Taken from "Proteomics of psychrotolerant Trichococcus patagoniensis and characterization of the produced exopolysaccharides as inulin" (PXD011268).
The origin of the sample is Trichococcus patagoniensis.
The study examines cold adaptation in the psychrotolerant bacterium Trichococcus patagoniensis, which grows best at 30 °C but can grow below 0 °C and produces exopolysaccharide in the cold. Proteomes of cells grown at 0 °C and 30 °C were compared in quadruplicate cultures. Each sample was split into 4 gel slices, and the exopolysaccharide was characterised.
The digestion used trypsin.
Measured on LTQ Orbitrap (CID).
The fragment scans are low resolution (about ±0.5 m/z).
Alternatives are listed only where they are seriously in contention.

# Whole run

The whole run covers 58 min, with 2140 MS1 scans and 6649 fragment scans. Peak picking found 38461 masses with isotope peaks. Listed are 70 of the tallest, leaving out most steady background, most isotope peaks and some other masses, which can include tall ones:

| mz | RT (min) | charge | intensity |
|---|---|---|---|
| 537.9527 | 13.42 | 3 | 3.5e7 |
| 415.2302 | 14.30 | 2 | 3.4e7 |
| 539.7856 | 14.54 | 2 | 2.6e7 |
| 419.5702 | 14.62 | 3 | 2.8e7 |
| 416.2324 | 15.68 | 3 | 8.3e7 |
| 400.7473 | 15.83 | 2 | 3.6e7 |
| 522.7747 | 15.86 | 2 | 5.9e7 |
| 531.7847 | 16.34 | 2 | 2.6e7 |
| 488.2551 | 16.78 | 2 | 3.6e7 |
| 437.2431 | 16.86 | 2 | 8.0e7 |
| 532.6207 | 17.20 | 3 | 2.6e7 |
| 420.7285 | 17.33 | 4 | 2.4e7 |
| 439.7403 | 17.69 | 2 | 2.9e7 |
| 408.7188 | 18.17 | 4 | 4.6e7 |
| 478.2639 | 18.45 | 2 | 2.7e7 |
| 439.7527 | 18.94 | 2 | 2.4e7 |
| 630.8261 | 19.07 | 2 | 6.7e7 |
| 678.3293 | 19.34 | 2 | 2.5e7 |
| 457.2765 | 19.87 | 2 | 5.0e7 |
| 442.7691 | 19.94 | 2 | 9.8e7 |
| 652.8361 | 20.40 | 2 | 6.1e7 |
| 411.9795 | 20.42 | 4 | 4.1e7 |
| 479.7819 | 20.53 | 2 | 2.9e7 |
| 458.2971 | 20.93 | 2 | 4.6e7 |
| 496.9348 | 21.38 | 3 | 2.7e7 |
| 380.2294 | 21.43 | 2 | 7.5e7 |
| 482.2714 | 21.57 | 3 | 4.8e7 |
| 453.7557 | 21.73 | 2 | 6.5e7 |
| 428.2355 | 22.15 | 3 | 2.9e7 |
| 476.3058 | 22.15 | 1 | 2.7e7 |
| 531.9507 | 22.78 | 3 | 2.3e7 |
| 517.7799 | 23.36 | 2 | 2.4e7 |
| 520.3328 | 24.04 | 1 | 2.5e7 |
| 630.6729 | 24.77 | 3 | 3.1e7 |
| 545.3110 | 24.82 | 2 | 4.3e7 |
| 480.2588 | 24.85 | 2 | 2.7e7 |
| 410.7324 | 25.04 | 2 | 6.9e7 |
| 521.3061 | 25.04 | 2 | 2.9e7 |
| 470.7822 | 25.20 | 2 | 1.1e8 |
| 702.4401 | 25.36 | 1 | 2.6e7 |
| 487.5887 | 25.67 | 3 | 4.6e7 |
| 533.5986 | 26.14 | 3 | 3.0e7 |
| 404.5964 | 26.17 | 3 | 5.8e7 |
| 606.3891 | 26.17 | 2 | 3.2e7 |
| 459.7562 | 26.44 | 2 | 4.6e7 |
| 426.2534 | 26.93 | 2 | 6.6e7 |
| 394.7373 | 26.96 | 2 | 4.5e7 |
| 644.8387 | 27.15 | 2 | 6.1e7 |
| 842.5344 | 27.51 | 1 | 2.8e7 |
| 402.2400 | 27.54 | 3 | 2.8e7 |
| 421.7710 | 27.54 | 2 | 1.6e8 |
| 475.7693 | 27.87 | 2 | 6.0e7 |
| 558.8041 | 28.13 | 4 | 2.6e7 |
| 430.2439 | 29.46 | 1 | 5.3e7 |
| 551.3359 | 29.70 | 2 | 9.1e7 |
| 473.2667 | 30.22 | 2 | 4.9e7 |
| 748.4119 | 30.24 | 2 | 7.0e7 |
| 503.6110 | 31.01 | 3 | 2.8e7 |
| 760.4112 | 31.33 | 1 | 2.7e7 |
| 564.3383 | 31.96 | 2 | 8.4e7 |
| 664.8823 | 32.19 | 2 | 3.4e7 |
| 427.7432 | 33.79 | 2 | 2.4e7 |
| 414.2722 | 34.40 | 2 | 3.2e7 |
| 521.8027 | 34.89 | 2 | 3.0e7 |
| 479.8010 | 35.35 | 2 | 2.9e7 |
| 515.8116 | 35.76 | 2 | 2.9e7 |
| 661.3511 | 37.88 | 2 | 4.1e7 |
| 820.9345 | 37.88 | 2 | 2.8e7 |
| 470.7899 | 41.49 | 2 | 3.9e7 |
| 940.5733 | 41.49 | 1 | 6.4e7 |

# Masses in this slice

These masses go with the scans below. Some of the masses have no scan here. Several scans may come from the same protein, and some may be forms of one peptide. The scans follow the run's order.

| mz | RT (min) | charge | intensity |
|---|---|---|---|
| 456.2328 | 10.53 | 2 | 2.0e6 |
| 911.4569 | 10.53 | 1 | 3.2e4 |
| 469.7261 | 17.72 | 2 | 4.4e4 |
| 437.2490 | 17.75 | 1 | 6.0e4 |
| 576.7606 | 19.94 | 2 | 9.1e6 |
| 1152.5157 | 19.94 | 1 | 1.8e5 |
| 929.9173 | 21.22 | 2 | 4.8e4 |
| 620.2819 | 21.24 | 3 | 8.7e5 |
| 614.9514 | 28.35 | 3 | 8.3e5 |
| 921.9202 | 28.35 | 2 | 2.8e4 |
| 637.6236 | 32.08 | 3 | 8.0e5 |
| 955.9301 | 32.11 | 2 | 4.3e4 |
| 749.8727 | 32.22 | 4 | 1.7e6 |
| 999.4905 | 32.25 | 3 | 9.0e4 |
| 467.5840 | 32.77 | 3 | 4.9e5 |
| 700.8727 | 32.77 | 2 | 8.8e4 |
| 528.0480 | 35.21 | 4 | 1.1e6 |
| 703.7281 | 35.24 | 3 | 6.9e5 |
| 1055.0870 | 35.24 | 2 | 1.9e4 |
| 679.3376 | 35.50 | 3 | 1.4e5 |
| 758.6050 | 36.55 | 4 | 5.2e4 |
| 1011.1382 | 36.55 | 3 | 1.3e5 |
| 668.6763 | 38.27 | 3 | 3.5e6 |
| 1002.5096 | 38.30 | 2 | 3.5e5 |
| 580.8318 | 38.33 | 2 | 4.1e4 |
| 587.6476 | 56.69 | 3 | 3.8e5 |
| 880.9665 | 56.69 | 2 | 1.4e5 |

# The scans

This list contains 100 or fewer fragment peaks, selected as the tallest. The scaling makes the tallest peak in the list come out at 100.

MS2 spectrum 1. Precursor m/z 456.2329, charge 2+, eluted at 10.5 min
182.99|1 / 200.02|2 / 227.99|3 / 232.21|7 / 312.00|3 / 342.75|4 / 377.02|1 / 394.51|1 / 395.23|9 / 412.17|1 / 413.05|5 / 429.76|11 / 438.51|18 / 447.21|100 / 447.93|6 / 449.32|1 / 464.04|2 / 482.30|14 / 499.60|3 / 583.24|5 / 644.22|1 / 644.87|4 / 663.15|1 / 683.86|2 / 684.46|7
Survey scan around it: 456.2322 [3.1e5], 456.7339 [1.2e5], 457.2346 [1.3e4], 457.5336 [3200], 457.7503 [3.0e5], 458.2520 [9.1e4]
Possible sequences:
#1 QVTTSYGR | 99%
From: Uncharacterized protein (C8U37_10779, A0A2T5ILL4)
Fragment assignments: 227.99 b2, 232.21 y2, 312.00 b3-NH3, 342.75 y6++, 395.23 y3, 413.05 b4-NH3, 447.21 prec-H2O++, 482.30 y4, 583.24 y5, 684.46 y6

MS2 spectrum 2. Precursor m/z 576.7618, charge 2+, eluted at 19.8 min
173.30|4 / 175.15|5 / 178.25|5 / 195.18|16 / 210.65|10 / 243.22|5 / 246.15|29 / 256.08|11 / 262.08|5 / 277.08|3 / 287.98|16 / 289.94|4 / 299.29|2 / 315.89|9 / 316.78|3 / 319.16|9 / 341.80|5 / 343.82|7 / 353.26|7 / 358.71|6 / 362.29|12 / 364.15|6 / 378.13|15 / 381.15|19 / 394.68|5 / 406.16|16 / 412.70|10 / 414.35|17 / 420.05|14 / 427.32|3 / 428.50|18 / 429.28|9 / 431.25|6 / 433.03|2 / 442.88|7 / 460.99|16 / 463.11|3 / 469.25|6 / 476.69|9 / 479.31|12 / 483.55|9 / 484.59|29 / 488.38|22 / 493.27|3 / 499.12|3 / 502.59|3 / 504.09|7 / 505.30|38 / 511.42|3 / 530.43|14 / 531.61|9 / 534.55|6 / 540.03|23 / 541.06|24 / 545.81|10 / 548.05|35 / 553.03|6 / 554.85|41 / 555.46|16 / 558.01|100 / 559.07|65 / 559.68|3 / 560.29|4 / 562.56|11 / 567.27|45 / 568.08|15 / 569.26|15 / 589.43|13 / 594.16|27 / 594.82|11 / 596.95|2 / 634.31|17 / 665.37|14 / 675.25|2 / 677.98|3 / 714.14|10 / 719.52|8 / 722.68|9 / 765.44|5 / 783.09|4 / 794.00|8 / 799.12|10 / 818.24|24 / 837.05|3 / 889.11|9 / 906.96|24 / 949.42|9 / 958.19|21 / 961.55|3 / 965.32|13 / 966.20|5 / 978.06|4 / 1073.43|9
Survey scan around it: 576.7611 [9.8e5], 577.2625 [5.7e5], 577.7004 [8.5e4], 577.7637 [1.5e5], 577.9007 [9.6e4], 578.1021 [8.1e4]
Possible sequences:
#1 ADEDYAEIAR | 99%
From: Aldehyde-alcohol dehydrogenase (C8U37_1337, A0A2T5I843)
Fragment assignments: 175.15 y1, 246.15 y2, 287.98 a3, 315.89 b3, 431.25 b4, 488.38 y4, 567.27 prec-H2O++, 594.16 b5, 665.37 b6, 949.42 y8-NH3

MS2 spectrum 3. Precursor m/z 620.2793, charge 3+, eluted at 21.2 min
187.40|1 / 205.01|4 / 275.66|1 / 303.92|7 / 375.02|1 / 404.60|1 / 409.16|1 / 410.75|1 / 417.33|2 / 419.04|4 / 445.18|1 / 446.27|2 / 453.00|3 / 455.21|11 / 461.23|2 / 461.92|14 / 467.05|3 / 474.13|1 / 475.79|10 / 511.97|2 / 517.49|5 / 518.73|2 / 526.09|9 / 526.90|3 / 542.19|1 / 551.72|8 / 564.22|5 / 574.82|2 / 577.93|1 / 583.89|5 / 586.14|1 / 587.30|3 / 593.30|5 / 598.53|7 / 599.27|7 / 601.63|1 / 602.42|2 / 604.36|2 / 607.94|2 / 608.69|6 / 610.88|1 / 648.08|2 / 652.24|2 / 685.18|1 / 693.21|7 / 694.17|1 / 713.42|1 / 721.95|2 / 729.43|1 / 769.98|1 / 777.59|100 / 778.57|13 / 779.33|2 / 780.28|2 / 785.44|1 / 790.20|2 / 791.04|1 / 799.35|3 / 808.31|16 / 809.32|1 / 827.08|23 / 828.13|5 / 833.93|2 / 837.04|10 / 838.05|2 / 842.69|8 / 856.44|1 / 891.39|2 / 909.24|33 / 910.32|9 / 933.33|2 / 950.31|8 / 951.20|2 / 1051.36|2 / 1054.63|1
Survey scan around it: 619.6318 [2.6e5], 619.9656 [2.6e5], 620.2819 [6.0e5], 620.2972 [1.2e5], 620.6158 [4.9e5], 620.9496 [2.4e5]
Possible sequences:
#1 M(+15.99)NFKDQGITDEM(+15.99)LER | 99%
From: Aldehyde-alcohol dehydrogenase (C8U37_1337, A0A2T5I843)
Fragment assignments: 303.92 y2, 419.04 b7++, 455.21 y7++, 475.79 b8++, 526.09 b9++, 564.22 y4, 583.89 b10++, 604.36 y10++, 652.24 b5, 693.21 y5, 694.17 y5 M+1, 780.28 b6, 799.35 y13++, 808.31 y6, 809.32 y6 M+1, 842.69 b14++, 909.24 y7, 910.32 y7 M+1, 950.31 b8, 951.20 b8 M+1

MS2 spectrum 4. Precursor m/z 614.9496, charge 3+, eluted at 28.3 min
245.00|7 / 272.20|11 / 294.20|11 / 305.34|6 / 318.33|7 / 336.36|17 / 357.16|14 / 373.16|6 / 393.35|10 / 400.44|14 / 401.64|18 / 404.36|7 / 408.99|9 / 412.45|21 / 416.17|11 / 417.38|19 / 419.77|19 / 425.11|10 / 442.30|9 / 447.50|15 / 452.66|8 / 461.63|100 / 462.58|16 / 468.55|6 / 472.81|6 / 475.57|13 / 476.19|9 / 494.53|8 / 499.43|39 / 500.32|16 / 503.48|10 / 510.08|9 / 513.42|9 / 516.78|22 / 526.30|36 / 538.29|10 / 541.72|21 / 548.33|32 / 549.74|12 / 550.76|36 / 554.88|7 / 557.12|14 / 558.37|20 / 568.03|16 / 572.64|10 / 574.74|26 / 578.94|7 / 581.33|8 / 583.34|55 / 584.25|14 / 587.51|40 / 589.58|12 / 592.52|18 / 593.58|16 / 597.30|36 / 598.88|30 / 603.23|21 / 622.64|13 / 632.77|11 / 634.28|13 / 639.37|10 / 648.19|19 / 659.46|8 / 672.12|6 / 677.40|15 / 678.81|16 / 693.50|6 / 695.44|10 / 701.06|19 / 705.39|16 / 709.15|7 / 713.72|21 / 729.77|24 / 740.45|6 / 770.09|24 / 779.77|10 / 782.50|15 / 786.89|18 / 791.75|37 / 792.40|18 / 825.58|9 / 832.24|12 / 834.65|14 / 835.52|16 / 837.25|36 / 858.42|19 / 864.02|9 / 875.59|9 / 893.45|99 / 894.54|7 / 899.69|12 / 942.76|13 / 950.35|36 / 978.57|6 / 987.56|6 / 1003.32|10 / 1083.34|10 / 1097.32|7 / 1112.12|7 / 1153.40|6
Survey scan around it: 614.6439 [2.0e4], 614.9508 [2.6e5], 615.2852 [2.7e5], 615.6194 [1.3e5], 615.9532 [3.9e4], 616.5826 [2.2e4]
Compared with scan 3, the neutral mass is about 15.99 Da lighter. Shared peaks include that scan's b8 and b9++. Shifted by that mass, divided by the ion's charge: that scan's y4 to 548.33, y5 to 677.40, y6 to 792.40, y7 to 893.45, y7++ to 447.50.
Possible sequences:
#1 M(+15.99)NFKDQGITDEMLER | 99%
From: Aldehyde-alcohol dehydrogenase (C8U37_1337, A0A2T5I843)
Fragment assignments: 245.00 b2-NH3, 417.38 y3, 447.50 y7++, 526.30 b9++, 548.33 y4, 634.28 b5-H2O, 677.40 y5, 791.75 y13++, 792.40 y6, 837.25 b7, 893.45 y7, 894.54 y7 M+1, 950.35 b8

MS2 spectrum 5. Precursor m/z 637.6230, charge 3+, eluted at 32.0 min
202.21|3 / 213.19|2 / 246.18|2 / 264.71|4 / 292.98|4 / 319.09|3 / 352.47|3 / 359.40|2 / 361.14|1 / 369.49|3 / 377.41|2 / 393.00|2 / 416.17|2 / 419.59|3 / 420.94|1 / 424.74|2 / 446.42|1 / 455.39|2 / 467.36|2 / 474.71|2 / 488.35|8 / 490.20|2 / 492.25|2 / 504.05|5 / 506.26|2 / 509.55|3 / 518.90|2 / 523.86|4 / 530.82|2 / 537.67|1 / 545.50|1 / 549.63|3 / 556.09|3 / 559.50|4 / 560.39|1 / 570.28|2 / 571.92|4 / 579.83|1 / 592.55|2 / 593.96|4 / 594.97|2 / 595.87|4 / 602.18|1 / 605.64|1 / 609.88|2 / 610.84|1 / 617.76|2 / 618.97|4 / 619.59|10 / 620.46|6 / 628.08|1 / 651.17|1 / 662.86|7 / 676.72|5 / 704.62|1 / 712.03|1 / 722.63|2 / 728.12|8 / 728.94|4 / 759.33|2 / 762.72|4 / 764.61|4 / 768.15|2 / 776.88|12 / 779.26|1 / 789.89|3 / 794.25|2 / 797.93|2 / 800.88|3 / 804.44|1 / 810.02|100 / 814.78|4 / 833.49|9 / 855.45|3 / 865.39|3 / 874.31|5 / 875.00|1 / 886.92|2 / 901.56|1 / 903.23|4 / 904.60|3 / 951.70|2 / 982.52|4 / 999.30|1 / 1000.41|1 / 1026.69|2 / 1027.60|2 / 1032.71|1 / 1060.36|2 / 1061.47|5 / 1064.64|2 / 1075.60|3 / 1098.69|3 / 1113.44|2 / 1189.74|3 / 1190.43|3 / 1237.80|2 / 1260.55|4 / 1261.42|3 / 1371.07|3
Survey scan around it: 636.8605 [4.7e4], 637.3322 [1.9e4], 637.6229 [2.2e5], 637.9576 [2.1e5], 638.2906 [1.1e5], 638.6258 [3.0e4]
Possible sequences:
#1 YEYFRADEDYAEIAR | 99%
From: Aldehyde-alcohol dehydrogenase (C8U37_1337, A0A2T5I843)
Fragment assignments: 488.35 y4, 559.50 y5, 560.39 y5 M+1, 759.33 b5, 776.88 b12++, 810.02 y13++, 833.49 b13++

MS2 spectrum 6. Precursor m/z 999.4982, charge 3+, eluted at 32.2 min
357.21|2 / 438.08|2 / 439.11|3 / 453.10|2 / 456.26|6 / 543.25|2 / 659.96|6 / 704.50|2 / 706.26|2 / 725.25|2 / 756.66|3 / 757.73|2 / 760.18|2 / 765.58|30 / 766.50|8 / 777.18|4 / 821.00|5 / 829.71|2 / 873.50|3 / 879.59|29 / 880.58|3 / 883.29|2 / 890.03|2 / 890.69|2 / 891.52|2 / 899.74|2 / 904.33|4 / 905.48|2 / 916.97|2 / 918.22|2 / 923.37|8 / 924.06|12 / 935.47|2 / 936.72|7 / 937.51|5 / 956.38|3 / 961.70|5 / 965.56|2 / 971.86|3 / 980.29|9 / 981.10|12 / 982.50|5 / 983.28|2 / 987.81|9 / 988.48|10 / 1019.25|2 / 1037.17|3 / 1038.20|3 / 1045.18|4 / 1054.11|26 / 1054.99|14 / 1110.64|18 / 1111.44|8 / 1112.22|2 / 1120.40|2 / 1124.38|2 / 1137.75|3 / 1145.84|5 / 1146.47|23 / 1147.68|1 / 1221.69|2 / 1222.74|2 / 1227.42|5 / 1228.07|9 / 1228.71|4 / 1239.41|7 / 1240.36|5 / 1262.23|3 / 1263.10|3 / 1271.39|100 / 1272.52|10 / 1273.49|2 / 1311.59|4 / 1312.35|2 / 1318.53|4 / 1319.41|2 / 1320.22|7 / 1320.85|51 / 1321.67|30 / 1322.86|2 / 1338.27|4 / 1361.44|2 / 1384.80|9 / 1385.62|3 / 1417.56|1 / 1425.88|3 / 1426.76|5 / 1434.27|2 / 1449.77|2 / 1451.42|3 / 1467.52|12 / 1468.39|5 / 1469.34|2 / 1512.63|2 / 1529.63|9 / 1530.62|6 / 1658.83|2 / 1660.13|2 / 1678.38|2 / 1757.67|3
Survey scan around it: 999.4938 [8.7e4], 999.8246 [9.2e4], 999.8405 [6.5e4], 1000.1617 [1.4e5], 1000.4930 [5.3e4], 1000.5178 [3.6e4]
Possible sequences:
#1 NNKVSYAIFSDVEPNPTTDTVNRGTEK | 99%
From: Aldehyde-alcohol dehydrogenase (C8U37_1337, A0A2T5I843)
Fragment assignments: 439.11 b4-NH3, 456.26 b4, 543.25 b5, 765.58 y14++, 777.18 b7, 879.59 y16++ or b16-H2O++, 904.33 y8, 905.48 y8 M+1, 936.72 y17++, 980.29 y18++ or b18-H2O++, 1054.11 y19++, 1110.64 y20++, 1120.40 y10, 1146.47 y21++, 1228.07 y22++, 1239.41 b11, 1240.36 b11 M+1, 1271.39 y23++, 1318.53 y12, 1319.41 y12 M+1, 1320.85 y24++, 1384.80 y25++, 1467.52 b13, 1468.39 b13 M+1, 1529.63 y14, 1530.62 y14 M+1

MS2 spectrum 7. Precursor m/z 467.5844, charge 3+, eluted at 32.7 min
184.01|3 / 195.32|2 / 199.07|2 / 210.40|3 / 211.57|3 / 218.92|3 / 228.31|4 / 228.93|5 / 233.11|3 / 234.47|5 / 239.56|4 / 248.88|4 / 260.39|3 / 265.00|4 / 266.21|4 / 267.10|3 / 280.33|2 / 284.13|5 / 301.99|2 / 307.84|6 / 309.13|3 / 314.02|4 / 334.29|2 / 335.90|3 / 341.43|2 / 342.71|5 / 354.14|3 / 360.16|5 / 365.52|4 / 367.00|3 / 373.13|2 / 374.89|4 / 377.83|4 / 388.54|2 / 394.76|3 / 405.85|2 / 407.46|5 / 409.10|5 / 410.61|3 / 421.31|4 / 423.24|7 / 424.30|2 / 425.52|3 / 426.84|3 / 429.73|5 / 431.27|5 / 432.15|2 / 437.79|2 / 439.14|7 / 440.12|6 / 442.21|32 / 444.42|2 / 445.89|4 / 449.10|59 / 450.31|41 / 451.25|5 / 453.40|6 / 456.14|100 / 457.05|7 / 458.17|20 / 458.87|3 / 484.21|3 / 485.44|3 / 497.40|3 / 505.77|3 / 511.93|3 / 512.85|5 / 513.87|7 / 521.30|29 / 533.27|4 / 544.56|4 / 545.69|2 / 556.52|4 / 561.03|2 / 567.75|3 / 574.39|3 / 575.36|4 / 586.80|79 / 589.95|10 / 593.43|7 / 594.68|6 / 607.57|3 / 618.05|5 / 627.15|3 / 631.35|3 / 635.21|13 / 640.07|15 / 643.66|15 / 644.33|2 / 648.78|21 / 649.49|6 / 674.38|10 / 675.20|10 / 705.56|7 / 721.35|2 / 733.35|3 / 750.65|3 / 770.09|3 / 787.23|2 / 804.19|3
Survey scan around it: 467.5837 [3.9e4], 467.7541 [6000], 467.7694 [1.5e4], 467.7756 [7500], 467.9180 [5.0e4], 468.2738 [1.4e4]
Possible sequences:
#1 NNMQWIKLPEK | 99%
From: Aldehyde-alcohol dehydrogenase (C8U37_1337, A0A2T5I843)
Fragment assignments: 360.16 b3, 373.13 y3, 458.17 b7++, 521.30 y8++, 586.80 y9++, 635.21 y10-H2O++ or y10-NH3++, 643.66 y10++, 674.38 b5

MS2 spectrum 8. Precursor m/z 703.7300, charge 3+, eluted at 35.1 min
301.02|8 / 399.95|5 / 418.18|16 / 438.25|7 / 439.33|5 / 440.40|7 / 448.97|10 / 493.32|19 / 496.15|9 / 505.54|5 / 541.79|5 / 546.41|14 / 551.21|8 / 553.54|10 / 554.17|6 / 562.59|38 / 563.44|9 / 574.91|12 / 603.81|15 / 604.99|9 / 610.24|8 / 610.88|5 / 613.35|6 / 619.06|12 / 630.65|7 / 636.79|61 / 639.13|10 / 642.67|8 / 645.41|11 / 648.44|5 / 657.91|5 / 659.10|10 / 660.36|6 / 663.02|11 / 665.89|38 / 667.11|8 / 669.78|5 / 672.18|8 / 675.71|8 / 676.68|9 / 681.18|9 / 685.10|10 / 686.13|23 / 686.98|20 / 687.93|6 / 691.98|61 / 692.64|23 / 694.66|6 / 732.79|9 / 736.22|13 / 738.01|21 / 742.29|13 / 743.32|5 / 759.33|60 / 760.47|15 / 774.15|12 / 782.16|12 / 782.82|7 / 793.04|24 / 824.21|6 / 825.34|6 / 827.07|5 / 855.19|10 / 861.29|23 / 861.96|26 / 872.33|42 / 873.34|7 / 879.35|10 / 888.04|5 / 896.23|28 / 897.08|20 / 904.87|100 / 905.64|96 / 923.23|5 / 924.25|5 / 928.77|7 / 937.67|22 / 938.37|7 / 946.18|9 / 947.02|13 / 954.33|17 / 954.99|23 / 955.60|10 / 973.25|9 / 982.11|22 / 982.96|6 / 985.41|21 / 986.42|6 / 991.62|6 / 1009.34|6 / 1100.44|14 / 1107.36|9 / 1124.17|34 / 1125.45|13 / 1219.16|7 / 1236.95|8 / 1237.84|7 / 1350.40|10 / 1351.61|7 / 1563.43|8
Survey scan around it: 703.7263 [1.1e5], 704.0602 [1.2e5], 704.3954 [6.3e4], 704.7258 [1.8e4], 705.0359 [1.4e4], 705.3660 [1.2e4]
Possible sequences:
#1 NSVSHNVSALDLLNVKTVAK | 99%
From: Aldehyde-alcohol dehydrogenase (C8U37_1337, A0A2T5I843)
Fragment assignments: 301.02 b3, 418.18 y4, 493.32 y9++, 496.15 b10-H2O++, 546.41 y5, 551.21 y10++, 553.54 b11-H2O++, 562.59 b11++, 603.81 y17+++, 610.24 b12-H2O++, 619.06 b12++, 636.79 y18+++, 639.13 b6, 642.67 y12++, 645.41 y6, 665.89 y19+++, 675.71 b13++, 686.13 y13++, 732.79 b14++, 736.22 y14++, 738.01 b7, 742.29 y7-NH3, 743.32 y7-NH3 M+1, 759.33 y7, 760.47 y7 M+1, 782.16 b15++, 793.04 y15++, 861.29 y16++, 872.33 y8, 873.34 y8 M+1, 896.23 b9, 904.87 y17++, 946.18 b18++ or y18-NH3++, 954.99 y18++, 982.11 b19++, 985.41 y9, 986.42 y9 M+1, 1009.34 b10, 1100.44 y10, 1124.17 b11, 1350.40 b13, 1563.43 b15

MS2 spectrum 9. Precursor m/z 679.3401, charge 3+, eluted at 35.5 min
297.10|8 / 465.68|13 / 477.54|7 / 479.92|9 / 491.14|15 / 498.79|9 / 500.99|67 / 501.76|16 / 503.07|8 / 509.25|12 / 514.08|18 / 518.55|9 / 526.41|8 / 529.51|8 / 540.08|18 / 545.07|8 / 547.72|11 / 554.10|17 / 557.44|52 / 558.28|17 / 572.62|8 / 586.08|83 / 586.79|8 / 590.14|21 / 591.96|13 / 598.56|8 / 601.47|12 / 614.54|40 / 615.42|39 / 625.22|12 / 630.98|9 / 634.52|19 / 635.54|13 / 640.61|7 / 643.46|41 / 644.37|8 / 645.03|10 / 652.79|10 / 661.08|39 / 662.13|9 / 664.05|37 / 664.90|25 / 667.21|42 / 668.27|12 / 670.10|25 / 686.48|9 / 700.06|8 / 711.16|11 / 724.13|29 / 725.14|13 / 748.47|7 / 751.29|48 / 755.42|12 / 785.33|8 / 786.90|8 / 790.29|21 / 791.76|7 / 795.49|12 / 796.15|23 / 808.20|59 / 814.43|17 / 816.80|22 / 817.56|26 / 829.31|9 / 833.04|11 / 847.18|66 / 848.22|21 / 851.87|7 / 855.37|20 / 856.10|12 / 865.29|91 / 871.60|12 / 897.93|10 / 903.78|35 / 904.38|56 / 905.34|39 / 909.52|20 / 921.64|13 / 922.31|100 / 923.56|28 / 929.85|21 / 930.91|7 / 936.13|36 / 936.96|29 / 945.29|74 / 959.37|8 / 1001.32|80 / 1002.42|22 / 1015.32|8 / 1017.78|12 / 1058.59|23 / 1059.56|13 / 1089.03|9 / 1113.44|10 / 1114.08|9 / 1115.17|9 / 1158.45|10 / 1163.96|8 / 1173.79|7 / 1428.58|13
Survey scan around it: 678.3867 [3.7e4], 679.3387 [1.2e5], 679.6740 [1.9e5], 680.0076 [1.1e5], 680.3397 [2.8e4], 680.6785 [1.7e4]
Possible sequences:
#1 DFKPDTIIAIGGGSPM(+31.99)DAAK | 85%
#2 something unlisted | 15%
From: Aldehyde-alcohol dehydrogenase (C8U37_1337, A0A2T5I843)
Fragment assignments: 465.68 b8++, 518.55 y11++, 554.10 y12++, 557.44 b10++, 586.79 b11++, 614.54 b12++, 643.46 b13++, 664.05 y6, 667.21 y14++, 751.29 y7, 790.29 y8-H2O, 808.20 y8, 816.80 b16++, 865.29 y9, 922.31 y10, 945.29 b19++, 1001.32 b9, 1002.42 b9 M+1

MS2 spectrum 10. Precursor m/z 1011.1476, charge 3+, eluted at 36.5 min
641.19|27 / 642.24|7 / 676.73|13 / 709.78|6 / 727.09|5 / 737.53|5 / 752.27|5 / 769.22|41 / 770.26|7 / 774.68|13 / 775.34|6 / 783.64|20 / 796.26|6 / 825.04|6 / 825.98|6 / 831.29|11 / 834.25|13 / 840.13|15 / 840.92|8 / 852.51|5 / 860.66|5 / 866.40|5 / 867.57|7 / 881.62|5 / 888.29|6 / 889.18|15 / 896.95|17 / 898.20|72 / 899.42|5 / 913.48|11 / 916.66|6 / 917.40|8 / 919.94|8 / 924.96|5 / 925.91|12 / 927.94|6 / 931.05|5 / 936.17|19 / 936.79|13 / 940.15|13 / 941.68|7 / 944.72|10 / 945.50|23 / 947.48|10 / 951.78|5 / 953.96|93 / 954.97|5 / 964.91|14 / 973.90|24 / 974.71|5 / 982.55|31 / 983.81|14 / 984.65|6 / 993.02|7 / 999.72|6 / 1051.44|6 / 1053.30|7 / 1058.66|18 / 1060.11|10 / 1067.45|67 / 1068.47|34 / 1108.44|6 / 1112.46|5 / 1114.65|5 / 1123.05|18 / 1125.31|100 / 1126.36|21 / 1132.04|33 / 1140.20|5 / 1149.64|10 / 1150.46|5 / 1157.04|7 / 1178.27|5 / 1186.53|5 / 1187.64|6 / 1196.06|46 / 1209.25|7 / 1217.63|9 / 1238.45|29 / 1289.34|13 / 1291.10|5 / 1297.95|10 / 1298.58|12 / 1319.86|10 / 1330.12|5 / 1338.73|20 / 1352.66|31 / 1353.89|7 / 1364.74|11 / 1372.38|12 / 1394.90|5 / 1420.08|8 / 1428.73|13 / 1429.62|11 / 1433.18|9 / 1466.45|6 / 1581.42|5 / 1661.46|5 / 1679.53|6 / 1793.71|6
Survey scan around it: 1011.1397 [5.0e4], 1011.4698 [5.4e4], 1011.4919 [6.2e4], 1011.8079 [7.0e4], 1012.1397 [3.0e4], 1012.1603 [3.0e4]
Possible sequences:
#1 IEINQEADHVNTSDINLGGLEQGM(+15.99)FDR | 99%
From: Uncharacterized protein (C8U37_10779, A0A2T5ILL4)
Fragment assignments: 641.19 y5, 642.24 y5 M+1, 676.73 y12++, 752.27 y6-NH3, 769.22 y6, 770.26 y6 M+1, 783.64 b14++, 831.29 b15-H2O++, 834.25 y15++, 840.13 b15++, 898.20 y7, 913.48 b8, 953.96 b17++, 982.55 b18++, 1058.66 b20-H2O++, 1060.11 y19++, 1067.45 b20++, 1123.05 b21-H2O++, 1125.31 y10, 1126.36 y10 M+1, 1132.04 b21++, 1149.64 b10, 1150.46 b10 M+1, 1196.06 b22++, 1217.63 y22++, 1238.45 y11, 1298.58 b24++, 1338.73 y24++, 1352.66 y12, 1364.74 b12, 1793.71 b16

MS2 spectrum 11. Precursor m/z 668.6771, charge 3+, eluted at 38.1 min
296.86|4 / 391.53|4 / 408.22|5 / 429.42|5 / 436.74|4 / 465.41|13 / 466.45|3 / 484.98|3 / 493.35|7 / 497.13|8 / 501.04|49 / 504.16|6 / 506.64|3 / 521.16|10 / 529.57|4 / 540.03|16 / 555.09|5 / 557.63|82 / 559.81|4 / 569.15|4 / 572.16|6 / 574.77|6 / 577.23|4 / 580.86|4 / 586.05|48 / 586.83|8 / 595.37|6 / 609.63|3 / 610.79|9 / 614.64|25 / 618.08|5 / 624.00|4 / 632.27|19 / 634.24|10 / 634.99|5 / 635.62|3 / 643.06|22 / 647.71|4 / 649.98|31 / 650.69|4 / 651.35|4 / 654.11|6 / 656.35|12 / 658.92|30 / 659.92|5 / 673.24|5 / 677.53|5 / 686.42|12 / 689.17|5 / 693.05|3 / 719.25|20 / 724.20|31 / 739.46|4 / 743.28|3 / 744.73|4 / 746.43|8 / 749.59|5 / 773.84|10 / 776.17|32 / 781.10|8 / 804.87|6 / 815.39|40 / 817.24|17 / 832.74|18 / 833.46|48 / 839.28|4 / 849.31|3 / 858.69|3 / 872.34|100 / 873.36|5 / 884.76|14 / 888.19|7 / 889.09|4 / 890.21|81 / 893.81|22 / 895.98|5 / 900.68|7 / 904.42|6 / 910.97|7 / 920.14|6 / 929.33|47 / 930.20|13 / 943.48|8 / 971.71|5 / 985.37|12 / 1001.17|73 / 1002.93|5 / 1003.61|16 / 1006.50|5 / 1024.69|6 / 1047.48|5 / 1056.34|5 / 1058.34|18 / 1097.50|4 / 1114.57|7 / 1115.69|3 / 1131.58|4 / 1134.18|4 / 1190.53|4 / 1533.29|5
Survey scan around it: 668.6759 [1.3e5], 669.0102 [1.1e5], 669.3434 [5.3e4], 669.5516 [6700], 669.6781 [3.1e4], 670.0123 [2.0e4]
Against scan 9, the neutral mass is about 31.99 Da lighter. The peaks in common include scan 9's b8++, b9, b10++, b12++ and b13++. Moved by the same mass, divided by the ion's charge: scan 9's b19++ to 929.33, y6 to 632.27, y7 to 719.25, y8 to 776.17, y9 to 833.46.
Possible sequences:
#1 DFKPDTIIAIGGGSPMDAAK | 99%
From: Aldehyde-alcohol dehydrogenase (C8U37_1337, A0A2T5I843)
Fragment assignments: 465.41 b8++, 501.04 b9++, 557.63 b10++, 586.05 b11++ or b5-NH3, 614.64 b12++, 632.27 y6, 634.24 b13-H2O++, 643.06 b13++, 650.69 y14++, 719.25 y7, 776.17 y8, 817.24 b7, 833.46 y9, 884.76 b18-H2O++, 890.21 y10, 893.81 b18++, 929.33 b19++, 985.37 y11-H2O, 1001.17 b9, 1114.57 b10, 1115.69 b10 M+1

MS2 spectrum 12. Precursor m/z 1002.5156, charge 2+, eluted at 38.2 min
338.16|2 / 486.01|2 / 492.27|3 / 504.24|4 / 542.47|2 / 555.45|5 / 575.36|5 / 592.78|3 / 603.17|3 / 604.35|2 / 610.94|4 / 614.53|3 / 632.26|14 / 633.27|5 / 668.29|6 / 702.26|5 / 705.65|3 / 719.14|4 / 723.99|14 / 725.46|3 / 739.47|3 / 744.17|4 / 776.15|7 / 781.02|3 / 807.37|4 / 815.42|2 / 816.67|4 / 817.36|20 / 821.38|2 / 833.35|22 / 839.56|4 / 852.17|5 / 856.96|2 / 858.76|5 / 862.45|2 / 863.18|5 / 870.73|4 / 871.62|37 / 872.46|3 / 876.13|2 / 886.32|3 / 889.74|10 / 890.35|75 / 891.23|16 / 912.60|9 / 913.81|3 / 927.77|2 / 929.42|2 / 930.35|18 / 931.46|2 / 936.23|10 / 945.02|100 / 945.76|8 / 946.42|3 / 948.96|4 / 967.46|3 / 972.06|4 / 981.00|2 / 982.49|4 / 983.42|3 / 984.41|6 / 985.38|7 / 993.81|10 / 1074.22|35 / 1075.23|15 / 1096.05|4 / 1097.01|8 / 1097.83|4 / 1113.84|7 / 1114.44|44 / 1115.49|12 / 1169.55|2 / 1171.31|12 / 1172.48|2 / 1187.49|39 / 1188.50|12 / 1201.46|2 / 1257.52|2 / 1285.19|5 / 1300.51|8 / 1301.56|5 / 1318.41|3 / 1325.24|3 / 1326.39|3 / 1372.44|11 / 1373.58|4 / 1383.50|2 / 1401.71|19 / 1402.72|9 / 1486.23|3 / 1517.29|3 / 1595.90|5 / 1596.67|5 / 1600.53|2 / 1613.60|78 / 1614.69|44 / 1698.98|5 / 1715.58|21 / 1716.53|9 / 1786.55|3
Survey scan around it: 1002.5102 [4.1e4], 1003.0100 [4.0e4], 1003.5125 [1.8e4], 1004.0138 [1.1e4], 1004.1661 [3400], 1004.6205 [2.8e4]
The same neutral mass as scan 11, at another charge and at about the same time. The peaks in common include scan 11's b7, b10, y6, y7, y8, y9 and y10.
Possible sequences:
#1 DFKPDTIIAIGGGSPMDAAK | 99%
From: Aldehyde-alcohol dehydrogenase (C8U37_1337, A0A2T5I843)
Fragment assignments: 603.17 b5, 632.26 y6, 633.27 y6 M+1, 702.26 y7-NH3, 719.14 y7, 776.15 y8, 817.36 b7, 833.35 y9, 871.62 y18++, 890.35 y10, 891.23 y10 M+1, 930.35 b8, 931.46 b8 M+1, 945.02 y19++, 984.41 b9-NH3, 985.38 y11-H2O, 1074.22 y12, 1075.23 y12 M+1, 1114.44 b10, 1115.49 b10 M+1, 1169.55 y13-H2O, 1171.31 b11, 1172.48 b11 M+1, 1187.49 y13, 1188.50 y13 M+1, 1300.51 y14, 1301.56 y14 M+1, 1372.44 b14, 1373.58 b14 M+1, 1383.50 y15-H2O, 1401.71 y15, 1402.72 y15 M+1, 1600.53 b16, 1613.60 y17, 1614.69 y17 M+1, 1715.58 b17, 1716.53 b17 M+1

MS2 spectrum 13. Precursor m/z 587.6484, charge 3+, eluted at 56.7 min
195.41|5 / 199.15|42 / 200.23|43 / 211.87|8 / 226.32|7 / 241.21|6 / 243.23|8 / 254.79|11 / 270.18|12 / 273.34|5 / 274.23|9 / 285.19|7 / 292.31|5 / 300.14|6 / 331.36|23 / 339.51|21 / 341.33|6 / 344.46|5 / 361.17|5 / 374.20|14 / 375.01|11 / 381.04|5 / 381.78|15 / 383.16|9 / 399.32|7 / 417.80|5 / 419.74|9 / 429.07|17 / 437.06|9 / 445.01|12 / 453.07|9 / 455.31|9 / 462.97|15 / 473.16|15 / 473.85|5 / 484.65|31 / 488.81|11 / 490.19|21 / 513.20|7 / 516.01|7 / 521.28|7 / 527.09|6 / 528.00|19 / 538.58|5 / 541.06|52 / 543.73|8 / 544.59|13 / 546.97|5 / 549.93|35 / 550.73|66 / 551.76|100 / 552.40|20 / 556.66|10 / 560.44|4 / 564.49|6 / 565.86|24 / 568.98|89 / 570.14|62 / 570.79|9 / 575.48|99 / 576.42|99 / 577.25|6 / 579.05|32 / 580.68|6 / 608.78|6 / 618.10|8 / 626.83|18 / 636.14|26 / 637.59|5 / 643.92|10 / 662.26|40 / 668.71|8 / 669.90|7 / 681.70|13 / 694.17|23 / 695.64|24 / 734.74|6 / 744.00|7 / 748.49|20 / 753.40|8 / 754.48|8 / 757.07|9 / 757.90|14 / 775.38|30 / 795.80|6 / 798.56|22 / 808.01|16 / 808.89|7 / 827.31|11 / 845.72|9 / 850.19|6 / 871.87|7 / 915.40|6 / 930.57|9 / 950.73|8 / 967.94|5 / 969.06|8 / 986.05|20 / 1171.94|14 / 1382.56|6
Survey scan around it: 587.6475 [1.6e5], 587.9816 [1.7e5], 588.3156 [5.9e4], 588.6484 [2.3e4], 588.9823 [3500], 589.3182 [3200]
Possible sequences:
#1 GNTTAELVEALATEITK | 90%
From: Aldehyde-alcohol dehydrogenase (C8U37_1337, A0A2T5I843)
Fragment assignments: 361.17 y3, 374.20 b4, 445.01 b5, 473.16 y4-NH3, 484.65 b10-H2O++, 490.19 y4, 541.06 b11-H2O++, 550.73 b11++, 636.14 b13++, 662.26 y6, 694.17 y13++, 748.49 b15-H2O++, 775.38 y7, 808.01 b16++, 915.40 b9, 1382.56 b14-H2O

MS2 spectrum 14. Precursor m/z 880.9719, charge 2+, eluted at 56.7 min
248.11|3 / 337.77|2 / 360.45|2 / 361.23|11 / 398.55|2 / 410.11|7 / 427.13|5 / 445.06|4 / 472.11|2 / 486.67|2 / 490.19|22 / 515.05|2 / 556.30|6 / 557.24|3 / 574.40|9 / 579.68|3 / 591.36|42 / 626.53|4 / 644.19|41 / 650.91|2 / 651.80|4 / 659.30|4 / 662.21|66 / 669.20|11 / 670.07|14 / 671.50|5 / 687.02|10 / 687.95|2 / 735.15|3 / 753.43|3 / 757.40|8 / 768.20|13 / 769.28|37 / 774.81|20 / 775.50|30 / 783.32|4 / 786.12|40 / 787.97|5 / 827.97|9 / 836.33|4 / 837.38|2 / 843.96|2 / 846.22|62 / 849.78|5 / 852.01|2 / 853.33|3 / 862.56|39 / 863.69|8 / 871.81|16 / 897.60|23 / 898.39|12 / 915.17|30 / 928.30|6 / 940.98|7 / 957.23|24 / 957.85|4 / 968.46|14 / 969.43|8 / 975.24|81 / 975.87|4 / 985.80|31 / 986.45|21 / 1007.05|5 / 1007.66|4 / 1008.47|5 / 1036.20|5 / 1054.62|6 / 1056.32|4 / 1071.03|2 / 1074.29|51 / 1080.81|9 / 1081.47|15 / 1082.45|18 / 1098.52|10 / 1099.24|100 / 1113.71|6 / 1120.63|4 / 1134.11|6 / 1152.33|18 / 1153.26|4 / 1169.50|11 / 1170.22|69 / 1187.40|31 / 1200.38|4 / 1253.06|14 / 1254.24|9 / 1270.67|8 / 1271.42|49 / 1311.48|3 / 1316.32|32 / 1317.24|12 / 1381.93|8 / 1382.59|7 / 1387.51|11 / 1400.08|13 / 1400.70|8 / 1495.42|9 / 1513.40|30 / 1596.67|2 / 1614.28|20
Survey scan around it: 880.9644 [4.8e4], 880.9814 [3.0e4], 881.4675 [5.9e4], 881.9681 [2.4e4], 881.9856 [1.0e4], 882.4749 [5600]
Same neutral mass as scan 13, at another charge and at about the same time. Shared peaks include scan 13's b5, b9, y3, y4 and y6.
Possible sequences:
#1 GNTTAELVEALATEITK | 99%
From: Aldehyde-alcohol dehydrogenase (C8U37_1337, A0A2T5I843)
Fragment assignments: 361.23 y3, 427.13 b5-H2O, 445.06 b5, 472.11 y4-H2O, 490.19 y4, 591.36 y5, 662.21 y6, 669.20 b7-H2O, 670.07 b7-NH3, 687.02 b7, 687.95 b7 M+1, 768.20 b8-H2O, 786.12 b8, 846.22 y8, 871.81 prec-H2O++, 915.17 b9, 957.23 y9-H2O, 975.24 y9, 986.45 b10, 1056.32 y10-H2O, 1074.29 y10, 1081.47 b11-H2O, 1099.24 b11, 1152.33 b12-H2O, 1169.50 y11-H2O, 1170.22 b12, 1187.40 y11, 1271.42 b13, 1316.32 y12, 1317.24 y12 M+1, 1387.51 y13, 1495.42 b15-H2O, 1513.40 b15, 1596.67 b16-H2O

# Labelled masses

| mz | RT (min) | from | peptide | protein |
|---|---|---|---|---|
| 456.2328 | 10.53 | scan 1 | QVTTSYGR | Uncharacterized protein (A0A2T5ILL4) |
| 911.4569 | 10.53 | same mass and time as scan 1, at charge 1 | QVTTSYGR | Uncharacterized protein (A0A2T5ILL4) |
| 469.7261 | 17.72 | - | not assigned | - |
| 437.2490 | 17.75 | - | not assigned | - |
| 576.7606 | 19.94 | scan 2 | ADEDYAEIAR | Aldehyde-alcohol dehydrogenase (A0A2T5I843) |
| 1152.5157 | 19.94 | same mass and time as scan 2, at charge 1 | ADEDYAEIAR | Aldehyde-alcohol dehydrogenase (A0A2T5I843) |
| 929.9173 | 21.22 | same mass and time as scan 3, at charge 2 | M(+15.99)NFKDQGITDEM(+15.99)LER | Aldehyde-alcohol dehydrogenase (A0A2T5I843) |
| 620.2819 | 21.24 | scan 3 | M(+15.99)NFKDQGITDEM(+15.99)LER | Aldehyde-alcohol dehydrogenase (A0A2T5I843) |
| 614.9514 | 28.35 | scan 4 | M(+15.99)NFKDQGITDEMLER | Aldehyde-alcohol dehydrogenase (A0A2T5I843) |
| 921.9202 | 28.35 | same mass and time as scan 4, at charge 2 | M(+15.99)NFKDQGITDEMLER | Aldehyde-alcohol dehydrogenase (A0A2T5I843) |
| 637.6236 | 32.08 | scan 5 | YEYFRADEDYAEIAR | Aldehyde-alcohol dehydrogenase (A0A2T5I843) |
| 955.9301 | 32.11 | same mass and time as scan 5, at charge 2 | YEYFRADEDYAEIAR | Aldehyde-alcohol dehydrogenase (A0A2T5I843) |
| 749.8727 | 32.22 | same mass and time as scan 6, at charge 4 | NNKVSYAIFSDVEPNPTTDTVNRGTEK | Aldehyde-alcohol dehydrogenase (A0A2T5I843) |
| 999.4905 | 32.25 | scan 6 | NNKVSYAIFSDVEPNPTTDTVNRGTEK | Aldehyde-alcohol dehydrogenase (A0A2T5I843) |
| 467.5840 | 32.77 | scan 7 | NNMQWIKLPEK | Aldehyde-alcohol dehydrogenase (A0A2T5I843) |
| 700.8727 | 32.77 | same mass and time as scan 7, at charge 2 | NNMQWIKLPEK | Aldehyde-alcohol dehydrogenase (A0A2T5I843) |
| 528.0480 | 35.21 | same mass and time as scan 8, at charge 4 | NSVSHNVSALDLLNVKTVAK | Aldehyde-alcohol dehydrogenase (A0A2T5I843) |
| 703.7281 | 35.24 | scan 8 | NSVSHNVSALDLLNVKTVAK | Aldehyde-alcohol dehydrogenase (A0A2T5I843) |
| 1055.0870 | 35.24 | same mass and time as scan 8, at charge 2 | NSVSHNVSALDLLNVKTVAK | Aldehyde-alcohol dehydrogenase (A0A2T5I843) |
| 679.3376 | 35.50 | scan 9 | DFKPDTIIAIGGGSPM(+31.99)DAAK | Aldehyde-alcohol dehydrogenase (A0A2T5I843) |
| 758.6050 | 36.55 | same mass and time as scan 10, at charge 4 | IEINQEADHVNTSDINLGGLEQGM(+15.99)FDR | Uncharacterized protein (A0A2T5ILL4) |
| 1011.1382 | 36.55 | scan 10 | IEINQEADHVNTSDINLGGLEQGM(+15.99)FDR | Uncharacterized protein (A0A2T5ILL4) |
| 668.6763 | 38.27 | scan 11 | DFKPDTIIAIGGGSPMDAAK | Aldehyde-alcohol dehydrogenase (A0A2T5I843) |
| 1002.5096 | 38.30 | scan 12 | DFKPDTIIAIGGGSPMDAAK | Aldehyde-alcohol dehydrogenase (A0A2T5I843) |
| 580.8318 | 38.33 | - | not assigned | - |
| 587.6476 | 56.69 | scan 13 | GNTTAELVEALATEITK | Aldehyde-alcohol dehydrogenase (A0A2T5I843) |
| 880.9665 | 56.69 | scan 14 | GNTTAELVEALATEITK | Aldehyde-alcohol dehydrogenase (A0A2T5I843) |

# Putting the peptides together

- Scans 1 and 10: 2 peptides of Uncharacterized protein (C8U37_10779, A0A2T5ILL4). These scans cover residues 32-39 and 56-82 of its 158 residues.
- Scans 2, 3, 4, 5, 6, 7, 8, 9, 11, 12, 13 and 14: 8 peptides of Aldehyde-alcohol dehydrogenase (C8U37_1337, A0A2T5I843). These scans cover residues 437-456, 459-469, 514-540, 543-562, 771-785, 791-807 and 816-830 of its 867 residues.